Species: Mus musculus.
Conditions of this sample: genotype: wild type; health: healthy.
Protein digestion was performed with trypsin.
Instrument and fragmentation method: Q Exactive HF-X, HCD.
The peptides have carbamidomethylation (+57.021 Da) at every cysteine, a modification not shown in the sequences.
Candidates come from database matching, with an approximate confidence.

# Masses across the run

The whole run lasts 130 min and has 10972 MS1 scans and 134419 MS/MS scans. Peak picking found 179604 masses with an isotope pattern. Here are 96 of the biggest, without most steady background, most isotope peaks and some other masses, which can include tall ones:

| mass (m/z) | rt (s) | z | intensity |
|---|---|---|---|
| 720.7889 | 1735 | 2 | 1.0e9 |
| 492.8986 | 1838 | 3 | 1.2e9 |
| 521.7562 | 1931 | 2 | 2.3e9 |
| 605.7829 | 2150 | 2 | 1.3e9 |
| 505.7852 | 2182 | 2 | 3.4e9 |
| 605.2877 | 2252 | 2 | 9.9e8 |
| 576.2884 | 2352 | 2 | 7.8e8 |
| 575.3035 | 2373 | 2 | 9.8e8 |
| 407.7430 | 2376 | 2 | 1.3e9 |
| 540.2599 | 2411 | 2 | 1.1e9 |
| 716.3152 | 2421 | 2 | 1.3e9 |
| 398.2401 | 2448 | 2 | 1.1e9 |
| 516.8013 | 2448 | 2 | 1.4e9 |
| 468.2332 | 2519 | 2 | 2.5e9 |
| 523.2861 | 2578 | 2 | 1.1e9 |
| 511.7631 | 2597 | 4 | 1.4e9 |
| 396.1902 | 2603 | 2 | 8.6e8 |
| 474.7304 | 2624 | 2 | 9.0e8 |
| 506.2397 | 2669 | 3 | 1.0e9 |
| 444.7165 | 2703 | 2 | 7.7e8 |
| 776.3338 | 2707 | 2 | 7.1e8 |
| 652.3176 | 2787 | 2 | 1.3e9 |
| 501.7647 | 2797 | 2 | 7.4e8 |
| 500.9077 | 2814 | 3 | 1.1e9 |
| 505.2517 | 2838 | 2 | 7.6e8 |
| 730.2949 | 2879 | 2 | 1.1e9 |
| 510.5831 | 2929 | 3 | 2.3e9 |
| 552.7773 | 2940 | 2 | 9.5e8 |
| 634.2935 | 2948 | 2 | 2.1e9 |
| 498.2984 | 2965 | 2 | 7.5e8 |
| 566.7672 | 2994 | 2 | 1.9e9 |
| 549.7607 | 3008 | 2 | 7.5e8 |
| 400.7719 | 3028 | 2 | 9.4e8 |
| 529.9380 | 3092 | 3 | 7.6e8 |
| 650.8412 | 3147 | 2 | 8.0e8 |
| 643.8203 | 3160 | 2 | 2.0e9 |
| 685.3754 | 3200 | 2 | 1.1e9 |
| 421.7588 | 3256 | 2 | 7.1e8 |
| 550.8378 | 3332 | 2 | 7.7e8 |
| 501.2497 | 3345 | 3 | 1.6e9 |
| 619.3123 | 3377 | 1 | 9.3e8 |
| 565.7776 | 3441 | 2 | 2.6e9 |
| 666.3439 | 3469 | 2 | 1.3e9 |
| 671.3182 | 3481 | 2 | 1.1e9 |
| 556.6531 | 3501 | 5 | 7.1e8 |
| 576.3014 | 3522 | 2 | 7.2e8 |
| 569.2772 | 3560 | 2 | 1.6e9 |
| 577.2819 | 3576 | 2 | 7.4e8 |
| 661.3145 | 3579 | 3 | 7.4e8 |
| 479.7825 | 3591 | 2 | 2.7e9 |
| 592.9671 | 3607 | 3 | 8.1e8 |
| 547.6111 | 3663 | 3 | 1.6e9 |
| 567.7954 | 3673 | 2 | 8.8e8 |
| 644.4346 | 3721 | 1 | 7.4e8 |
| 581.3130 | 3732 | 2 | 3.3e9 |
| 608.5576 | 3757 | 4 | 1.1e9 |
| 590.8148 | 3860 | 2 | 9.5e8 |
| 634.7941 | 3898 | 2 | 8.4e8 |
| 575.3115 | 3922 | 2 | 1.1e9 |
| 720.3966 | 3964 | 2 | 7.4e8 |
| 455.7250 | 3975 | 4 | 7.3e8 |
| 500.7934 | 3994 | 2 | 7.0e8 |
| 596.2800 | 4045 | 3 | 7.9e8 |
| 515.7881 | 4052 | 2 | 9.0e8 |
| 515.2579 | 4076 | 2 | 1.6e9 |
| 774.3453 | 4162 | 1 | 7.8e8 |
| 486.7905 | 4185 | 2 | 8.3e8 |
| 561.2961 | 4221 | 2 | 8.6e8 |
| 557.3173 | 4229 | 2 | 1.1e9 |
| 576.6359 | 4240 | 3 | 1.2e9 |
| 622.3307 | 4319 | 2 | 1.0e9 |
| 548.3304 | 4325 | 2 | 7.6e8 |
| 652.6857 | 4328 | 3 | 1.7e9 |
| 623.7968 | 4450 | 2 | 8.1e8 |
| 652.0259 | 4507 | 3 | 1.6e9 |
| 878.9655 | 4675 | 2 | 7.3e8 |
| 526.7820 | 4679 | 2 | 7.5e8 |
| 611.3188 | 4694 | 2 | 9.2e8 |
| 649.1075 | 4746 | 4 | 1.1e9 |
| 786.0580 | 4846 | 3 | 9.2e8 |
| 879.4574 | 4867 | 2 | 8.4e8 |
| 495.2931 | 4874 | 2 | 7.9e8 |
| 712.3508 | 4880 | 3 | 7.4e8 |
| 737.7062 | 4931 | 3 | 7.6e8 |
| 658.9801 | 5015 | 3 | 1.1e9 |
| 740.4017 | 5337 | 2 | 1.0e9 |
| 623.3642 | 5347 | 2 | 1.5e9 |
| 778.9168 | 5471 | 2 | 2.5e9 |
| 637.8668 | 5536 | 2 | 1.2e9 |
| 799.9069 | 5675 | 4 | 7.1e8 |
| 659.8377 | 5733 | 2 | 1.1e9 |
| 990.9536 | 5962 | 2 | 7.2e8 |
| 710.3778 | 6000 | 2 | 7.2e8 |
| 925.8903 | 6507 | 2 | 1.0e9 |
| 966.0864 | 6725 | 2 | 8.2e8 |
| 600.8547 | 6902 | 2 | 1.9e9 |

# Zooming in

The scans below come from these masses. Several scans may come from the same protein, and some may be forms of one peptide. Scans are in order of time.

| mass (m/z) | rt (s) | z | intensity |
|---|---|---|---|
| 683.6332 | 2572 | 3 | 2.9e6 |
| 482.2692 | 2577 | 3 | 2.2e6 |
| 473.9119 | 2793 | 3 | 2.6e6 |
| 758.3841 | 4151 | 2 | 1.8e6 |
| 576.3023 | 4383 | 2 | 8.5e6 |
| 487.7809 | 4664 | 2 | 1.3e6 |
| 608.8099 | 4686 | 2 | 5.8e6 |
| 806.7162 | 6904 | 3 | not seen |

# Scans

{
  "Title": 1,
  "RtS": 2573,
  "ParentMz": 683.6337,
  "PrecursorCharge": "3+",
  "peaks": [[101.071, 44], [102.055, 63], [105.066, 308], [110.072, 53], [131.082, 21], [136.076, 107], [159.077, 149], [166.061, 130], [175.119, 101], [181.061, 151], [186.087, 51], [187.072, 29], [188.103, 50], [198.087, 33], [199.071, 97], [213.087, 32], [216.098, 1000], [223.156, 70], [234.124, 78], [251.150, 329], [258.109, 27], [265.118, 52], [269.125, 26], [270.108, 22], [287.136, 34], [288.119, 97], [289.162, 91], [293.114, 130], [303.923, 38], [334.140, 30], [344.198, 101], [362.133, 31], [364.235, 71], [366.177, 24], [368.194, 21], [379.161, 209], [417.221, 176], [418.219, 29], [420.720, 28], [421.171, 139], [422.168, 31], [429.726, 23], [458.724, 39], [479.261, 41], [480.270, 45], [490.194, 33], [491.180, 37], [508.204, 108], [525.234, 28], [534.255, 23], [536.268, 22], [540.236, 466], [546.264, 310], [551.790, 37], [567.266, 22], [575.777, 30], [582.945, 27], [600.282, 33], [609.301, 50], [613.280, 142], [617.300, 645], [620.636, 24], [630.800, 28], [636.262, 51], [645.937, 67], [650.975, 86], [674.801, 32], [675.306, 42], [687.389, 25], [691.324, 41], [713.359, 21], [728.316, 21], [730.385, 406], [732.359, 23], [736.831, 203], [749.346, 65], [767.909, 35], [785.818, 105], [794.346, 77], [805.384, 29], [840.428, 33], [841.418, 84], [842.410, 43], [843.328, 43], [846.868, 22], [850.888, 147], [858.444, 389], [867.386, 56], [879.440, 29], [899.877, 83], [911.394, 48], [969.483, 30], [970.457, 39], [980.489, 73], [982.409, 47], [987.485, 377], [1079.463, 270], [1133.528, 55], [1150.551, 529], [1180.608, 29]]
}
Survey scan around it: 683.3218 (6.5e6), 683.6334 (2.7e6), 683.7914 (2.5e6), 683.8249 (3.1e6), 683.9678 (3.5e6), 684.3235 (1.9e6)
What it could be:
1. IHIDPESQDCS[Phospho]PATSRR, probability 85%
Explained peaks: 101.071 Q immonium | 102.055 E immonium | 110.072 H immonium | 175.119 y1 | 223.156 a2 | 251.150 b2 | 344.198 y6 2+ | 364.235 b3 | 458.724 y8-H3PO4 2+ | 479.261 b4 | 645.937 y16 3+ | 650.975 prec-H3PO4 3+ | 687.389 y6 | 736.831 y13-H3PO4 2+ | 785.818 y13 2+ | 794.346 y14-H3PO4 2+ | 843.328 y14 2+ | 850.888 y15-H3PO4 2+ | 899.877 y15 2+

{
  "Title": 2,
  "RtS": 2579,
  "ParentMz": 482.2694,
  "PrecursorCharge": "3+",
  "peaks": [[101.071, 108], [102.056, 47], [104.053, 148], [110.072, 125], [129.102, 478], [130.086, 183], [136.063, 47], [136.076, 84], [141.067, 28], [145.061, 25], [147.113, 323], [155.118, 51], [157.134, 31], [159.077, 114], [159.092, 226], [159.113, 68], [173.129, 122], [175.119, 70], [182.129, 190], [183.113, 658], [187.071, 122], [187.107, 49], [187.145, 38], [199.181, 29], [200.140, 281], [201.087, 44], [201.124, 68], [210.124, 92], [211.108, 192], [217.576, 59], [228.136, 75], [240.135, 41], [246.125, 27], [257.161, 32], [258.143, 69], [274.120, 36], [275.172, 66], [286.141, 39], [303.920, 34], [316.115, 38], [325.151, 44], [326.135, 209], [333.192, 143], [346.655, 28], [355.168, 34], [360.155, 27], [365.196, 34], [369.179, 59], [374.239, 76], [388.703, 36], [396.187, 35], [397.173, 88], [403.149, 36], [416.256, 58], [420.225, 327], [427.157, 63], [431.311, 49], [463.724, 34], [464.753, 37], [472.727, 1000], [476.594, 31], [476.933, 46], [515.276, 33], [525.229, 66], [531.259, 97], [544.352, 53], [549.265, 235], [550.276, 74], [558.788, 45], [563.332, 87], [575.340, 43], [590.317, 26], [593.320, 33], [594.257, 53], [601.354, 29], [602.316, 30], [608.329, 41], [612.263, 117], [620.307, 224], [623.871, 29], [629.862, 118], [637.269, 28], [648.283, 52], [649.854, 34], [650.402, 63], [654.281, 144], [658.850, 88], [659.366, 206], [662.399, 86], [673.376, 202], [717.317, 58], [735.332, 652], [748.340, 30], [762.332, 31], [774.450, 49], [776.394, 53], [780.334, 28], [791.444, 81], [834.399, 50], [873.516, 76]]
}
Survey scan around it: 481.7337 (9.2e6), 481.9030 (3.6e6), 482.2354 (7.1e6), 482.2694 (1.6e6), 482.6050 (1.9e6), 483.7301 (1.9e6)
What it could be:
1. KTVSTHEVFLQR, probability 90%
Explained peaks: 101.071 Q immonium | 102.056 E immonium | 110.072 H immonium | 175.119 y1 | 416.256 b4 | 464.753 y7 2+ | 476.594 prec-NH3 3+ | 476.933 prec-NH3 3+ isotope | 515.276 b9 2+ | 550.276 y9-NH3 2+ | 558.788 y9 2+ | 563.332 y4 | 608.329 y10 2+ | 649.854 y11-H2O 2+ | 658.850 y11 2+ | 662.399 y5 | 791.444 y6
Probably mixed in: QVDAESWK [z=2] - 147.113 y1 | 228.136 b2 | 333.192 y2 | 420.225 y3 | 549.265 y4 | 620.307 y5 | 735.332 y6 | 834.399 y7

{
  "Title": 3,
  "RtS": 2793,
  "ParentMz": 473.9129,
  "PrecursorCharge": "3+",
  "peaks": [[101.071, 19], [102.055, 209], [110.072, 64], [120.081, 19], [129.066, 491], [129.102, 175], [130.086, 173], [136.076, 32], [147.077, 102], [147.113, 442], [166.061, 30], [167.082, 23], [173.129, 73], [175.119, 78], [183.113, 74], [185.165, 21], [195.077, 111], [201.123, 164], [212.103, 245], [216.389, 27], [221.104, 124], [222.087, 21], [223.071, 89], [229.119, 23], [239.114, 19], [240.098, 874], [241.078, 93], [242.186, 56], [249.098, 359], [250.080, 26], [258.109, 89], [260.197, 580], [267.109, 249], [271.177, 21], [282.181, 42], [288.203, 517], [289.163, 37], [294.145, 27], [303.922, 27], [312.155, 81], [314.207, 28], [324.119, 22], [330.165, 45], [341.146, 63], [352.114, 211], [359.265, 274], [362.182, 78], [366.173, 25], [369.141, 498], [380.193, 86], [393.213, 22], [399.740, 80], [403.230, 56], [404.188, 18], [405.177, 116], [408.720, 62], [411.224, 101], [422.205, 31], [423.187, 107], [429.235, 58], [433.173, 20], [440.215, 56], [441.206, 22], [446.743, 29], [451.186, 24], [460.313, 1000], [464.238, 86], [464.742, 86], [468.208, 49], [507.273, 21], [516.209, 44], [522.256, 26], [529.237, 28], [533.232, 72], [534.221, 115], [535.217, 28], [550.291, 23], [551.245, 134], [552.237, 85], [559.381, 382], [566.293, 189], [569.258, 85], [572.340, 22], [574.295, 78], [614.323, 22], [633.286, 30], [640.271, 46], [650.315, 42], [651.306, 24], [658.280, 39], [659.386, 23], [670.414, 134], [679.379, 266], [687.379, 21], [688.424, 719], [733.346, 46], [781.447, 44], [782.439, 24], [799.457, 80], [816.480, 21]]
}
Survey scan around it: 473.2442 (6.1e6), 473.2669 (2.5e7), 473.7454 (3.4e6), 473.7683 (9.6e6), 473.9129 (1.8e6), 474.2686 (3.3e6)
What it could be:
1. RSSVSGISLEDNR, probability 90%
Explained peaks: 102.055 E immonium | 175.119 y1 | 289.163 y2 | 404.188 y3 | 516.209 y4-NH3 | 533.232 y4 | 574.295 b6 | 659.386 a7 | 687.379 b7 | 733.346 y6

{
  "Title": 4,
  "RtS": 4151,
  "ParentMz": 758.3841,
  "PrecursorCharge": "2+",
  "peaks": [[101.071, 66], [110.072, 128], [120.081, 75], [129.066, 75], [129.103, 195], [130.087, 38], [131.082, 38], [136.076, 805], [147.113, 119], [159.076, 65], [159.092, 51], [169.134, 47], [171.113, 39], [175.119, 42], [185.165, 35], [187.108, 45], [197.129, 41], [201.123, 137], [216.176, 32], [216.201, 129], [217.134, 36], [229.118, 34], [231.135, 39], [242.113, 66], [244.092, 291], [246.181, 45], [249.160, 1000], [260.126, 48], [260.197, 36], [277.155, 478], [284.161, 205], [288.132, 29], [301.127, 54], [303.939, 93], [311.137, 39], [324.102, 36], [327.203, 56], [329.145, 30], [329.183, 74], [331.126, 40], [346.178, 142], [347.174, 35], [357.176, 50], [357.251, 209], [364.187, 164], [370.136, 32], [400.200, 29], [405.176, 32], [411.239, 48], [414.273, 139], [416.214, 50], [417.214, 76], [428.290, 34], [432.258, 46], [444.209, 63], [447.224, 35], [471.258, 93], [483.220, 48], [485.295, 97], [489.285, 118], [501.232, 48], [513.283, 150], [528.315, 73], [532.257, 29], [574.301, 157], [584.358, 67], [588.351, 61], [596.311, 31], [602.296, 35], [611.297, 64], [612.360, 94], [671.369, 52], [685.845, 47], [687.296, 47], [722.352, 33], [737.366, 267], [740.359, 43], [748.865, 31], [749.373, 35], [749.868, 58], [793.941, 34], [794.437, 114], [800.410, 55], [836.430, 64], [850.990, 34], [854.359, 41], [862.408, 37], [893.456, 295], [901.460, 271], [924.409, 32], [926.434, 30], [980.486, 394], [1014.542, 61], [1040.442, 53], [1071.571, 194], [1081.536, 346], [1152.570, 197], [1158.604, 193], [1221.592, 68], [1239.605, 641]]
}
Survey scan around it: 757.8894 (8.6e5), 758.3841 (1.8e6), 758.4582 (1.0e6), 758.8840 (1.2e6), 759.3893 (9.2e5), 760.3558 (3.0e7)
What it could be:
1. YLSATSGVYCGPLK, probability 99%
Explained peaks: 129.103 y1-H2O | 130.087 y1-NH3 | 131.082 int(SA-CO) | 136.076 Y immonium | 147.113 y1 | 159.076 int(SA) | 201.123 int(LS) | 242.113 int(SAT-H2O) | 249.160 a2 | 260.126 int(SAT) | 260.197 y2 | 277.155 b2 | 324.102 int(YC) | 346.178 b3-H2O | 357.251 y3 | 364.187 b3 | 414.273 y4 | 417.214 b4-H2O | 574.301 y5 | 611.297 y12-H2O 2+ | 737.366 y6 | 749.373 prec-H2O 2+ | 749.868 prec-NH3 2+ | 836.430 y7 | 893.456 y8 | 980.486 y9 | 1081.536 y10 | 1152.570 y11 | 1221.592 y12-H2O | 1239.605 y12

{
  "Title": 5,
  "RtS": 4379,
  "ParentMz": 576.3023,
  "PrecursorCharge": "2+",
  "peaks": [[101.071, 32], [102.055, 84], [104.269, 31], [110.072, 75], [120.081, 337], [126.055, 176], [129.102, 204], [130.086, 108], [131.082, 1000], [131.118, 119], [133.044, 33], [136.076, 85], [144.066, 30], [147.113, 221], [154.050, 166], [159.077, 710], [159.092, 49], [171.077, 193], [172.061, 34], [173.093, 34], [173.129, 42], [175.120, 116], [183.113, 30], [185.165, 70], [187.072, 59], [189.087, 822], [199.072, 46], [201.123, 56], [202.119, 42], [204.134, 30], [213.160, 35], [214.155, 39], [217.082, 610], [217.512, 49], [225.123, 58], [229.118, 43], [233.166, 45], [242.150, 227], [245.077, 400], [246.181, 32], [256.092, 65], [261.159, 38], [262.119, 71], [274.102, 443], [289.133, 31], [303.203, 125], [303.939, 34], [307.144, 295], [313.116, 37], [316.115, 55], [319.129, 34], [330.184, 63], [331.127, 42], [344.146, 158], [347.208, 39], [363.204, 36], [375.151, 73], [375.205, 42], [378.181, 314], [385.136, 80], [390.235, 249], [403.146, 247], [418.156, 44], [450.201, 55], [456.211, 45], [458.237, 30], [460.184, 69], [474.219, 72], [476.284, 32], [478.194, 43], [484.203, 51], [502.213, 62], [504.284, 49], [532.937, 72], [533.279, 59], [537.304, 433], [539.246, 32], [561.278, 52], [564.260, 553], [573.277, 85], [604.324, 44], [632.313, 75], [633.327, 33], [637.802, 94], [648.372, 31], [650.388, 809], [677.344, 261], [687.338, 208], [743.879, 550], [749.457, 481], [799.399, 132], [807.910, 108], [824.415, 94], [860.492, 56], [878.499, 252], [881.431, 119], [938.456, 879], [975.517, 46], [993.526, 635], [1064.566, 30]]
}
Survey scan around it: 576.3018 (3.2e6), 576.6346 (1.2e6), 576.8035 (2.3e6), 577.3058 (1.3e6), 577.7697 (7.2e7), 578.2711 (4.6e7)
What it could be:
1. SADEVLFSGVK, probability 99%
Explained peaks: 102.055 E immonium | 120.081 F immonium | 129.102 y1-H2O | 130.086 y1-NH3 | 131.082 a2 | 147.113 y1 | 159.077 b2 | 185.165 int(VL-CO) | 187.072 int(AD) | 201.123 int(EV-CO) | 213.160 int(VL) | 217.082 int(DE-CO) | 229.118 int(EV) | 233.166 int(LF-CO) | 245.077 int(DE) | 246.181 y2 | 256.092 b3-H2O | 261.159 int(LF) | 274.102 b3 | 303.203 y3 | 316.115 int(ADE) | 344.146 int(DEV) | 375.151 a4 | 385.136 b4-H2O | 390.235 y4 | 403.146 b4 | 474.219 a5 | 484.203 b5-H2O | 502.213 b5 | 537.304 y5 | 650.388 y6 | 749.457 y7 | 860.492 y8-H2O | 878.499 y8 | 975.517 y9-H2O | 993.526 y9 | 1064.566 y10

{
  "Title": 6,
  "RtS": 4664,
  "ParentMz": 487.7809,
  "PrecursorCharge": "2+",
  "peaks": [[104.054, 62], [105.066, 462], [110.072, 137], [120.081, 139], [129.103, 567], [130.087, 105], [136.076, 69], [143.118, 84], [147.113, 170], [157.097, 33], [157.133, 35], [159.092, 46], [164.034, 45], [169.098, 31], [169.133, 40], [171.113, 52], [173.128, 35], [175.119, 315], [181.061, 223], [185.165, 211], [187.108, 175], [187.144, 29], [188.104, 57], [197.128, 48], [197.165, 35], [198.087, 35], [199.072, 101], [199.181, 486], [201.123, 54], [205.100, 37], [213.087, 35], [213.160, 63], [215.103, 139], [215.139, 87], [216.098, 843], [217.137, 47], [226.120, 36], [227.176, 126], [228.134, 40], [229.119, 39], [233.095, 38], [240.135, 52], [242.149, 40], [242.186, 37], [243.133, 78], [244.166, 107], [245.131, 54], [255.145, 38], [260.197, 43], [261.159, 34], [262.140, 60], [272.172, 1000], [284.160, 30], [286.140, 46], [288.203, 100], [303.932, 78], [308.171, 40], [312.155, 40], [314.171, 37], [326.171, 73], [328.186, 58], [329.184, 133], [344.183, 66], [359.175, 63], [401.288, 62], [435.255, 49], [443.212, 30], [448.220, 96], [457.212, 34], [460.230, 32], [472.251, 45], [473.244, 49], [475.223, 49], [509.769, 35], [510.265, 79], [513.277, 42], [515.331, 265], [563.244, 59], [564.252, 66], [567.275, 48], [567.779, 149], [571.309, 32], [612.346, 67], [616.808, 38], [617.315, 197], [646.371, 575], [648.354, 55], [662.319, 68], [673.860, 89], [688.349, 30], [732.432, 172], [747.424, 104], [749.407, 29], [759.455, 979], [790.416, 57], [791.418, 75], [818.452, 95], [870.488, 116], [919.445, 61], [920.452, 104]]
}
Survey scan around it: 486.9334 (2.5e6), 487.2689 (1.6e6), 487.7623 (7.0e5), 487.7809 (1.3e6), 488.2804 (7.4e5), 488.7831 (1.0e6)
What it could be:
1. SQLMNLIR, probability 90%
Explained peaks: 104.054 M immonium | 175.119 y1 | 188.104 a2 | 198.087 b2-H2O | 199.072 b2-NH3 | 216.098 b2 | 288.203 y2 | 312.155 b3-NH3 | 329.184 b3 | 359.175 int(LMN) | 401.288 y3 | 515.331 y4 | 646.371 y5 | 759.455 y6 | 870.488 y7-NH3

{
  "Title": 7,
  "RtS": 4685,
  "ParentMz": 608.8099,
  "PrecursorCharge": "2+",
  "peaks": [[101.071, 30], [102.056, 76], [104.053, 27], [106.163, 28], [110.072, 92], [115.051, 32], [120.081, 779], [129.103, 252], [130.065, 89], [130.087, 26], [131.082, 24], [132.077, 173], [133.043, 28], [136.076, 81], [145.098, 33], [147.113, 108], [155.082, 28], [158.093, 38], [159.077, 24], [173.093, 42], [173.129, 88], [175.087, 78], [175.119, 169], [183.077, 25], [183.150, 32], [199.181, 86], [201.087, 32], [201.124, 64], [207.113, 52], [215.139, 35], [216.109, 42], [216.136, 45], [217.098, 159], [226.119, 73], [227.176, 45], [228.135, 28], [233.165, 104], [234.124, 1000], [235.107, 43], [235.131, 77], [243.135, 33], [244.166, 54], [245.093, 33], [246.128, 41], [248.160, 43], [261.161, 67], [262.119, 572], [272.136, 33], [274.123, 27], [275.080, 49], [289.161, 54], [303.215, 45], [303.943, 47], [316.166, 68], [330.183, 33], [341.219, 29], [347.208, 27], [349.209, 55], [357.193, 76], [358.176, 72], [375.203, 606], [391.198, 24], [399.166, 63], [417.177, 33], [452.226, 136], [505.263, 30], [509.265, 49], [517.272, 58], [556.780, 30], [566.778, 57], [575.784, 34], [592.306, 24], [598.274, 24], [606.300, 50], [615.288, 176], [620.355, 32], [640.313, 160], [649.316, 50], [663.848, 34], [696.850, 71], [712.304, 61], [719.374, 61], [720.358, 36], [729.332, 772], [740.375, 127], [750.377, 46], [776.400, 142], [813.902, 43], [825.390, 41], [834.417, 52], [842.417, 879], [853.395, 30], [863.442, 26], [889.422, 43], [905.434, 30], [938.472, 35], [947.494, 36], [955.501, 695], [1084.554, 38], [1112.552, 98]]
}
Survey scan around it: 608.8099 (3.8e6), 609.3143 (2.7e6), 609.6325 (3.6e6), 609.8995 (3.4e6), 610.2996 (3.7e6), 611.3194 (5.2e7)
What it could be:
1. NFLINYYNR, probability 99%
Explained peaks: 120.081 F immonium | 136.076 Y immonium | 158.093 y1-NH3 | 175.119 y1 | 199.181 int(LI-CO) | 227.176 int(LI) | 228.135 int(IN) | 233.165 int(FL-CO) | 234.124 a2 | 245.093 b2-NH3 | 261.161 int(FL) | 262.119 b2 | 272.136 y2-NH3 | 289.161 y2 | 341.219 int(LIN) | 347.208 a3 | 357.193 b3-H2O | 358.176 b3-NH3 | 375.203 b3 | 391.198 int(INY) | 452.226 y3 | 615.288 y4 | 712.304 y5-NH3 | 729.332 y5 | 825.390 y6-NH3 | 842.417 y6 | 938.472 y7-NH3 | 955.501 y7

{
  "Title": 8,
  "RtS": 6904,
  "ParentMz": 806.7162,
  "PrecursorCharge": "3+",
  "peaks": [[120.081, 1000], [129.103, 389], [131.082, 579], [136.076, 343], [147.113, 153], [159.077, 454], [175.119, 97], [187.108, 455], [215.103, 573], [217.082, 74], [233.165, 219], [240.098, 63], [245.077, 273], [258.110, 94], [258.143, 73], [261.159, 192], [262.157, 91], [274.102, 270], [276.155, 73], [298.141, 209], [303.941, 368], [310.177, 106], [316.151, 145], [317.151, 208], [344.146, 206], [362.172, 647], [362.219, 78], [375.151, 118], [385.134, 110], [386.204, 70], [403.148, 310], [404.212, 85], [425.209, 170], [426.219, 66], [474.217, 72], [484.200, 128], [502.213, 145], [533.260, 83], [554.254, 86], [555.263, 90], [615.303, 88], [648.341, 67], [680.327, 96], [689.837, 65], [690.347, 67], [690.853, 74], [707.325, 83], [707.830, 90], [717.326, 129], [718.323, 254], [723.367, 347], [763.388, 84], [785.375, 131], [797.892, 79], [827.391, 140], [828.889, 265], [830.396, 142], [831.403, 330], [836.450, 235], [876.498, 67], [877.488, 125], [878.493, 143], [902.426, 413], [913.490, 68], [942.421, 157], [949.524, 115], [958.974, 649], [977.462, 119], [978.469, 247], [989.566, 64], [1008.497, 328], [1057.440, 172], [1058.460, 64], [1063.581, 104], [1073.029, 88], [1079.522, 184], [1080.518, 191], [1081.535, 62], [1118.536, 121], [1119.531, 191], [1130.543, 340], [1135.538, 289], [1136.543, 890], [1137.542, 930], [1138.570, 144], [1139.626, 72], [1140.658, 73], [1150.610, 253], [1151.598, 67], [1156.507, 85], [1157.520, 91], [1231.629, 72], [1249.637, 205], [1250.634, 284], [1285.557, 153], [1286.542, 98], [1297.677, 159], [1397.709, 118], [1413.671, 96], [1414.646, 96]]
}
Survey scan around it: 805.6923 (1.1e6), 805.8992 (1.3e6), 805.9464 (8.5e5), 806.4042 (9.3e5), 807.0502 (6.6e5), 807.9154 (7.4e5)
Against scan 5, the neutral mass is about 1266.54 Da heavier. Recurring here: that scan's b2, b3, b4, b5 and y1.
What it could be:
1. SADEVLFSGVKEVDDFFEQEK, probability 99%
Explained peaks: 120.081 F immonium | 129.103 y1-H2O | 131.082 a2 | 147.113 y1 | 159.077 b2 | 258.143 y2-H2O | 274.102 b3 | 276.155 y2 | 344.146 int(DEV) | 375.151 a4 | 385.134 b4-H2O | 386.204 y3-H2O | 403.148 b4 | 404.212 y3 | 474.217 a5 | 484.200 b5-H2O | 502.213 b5 | 533.260 y4 | 615.303 b6 | 680.327 y5 | 707.325 y11 2+ | 707.830 y11 2+ isotope | 785.375 y13 2+ | 827.391 y6 | 828.889 y14 2+ | 831.403 b8-H2O | 902.426 y15 2+ | 942.421 y7 | 958.974 y16 2+ | 1008.497 y17 2+ | 1057.440 y8 | 1073.029 y18 2+ | 1130.543 y19 2+ | 1156.507 y9 | 1157.520 y20-NH3 2+ | 1285.557 y10 | 1413.671 y11

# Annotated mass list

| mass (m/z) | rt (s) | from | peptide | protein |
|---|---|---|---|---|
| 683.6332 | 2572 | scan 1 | IHIDPESQDCS[Phospho]PATSRR | Pdlim4 |
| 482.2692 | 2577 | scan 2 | KTVSTHEVFLQR | Snx5 |
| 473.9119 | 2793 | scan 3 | RSSVSGISLEDNR | Pdlim4 |
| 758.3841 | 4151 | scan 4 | YLSATSGVYCGPLK | Supv3l1 |
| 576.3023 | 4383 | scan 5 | SADEVLFSGVK | Snx5 |
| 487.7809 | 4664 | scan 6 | SQLMNLIR | Ier3ip1 |
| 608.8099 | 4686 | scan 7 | NFLINYYNR | Snx5 |
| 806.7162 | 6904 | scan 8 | SADEVLFSGVKEVDDFFEQEK | Snx5 |

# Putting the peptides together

- Scans 1 and 3: 2 peptides of PDZ and LIM domain protein 4 (Pdlim4, P70271). These scans cover residues 101-129 of its 330 residues.
- Scans 2, 5, 7 and 8: 4 peptides of Sorting nexin-5 (Snx5, Q9D8U8). These scans cover residues 138-149 and 193-222 of its 404 residues.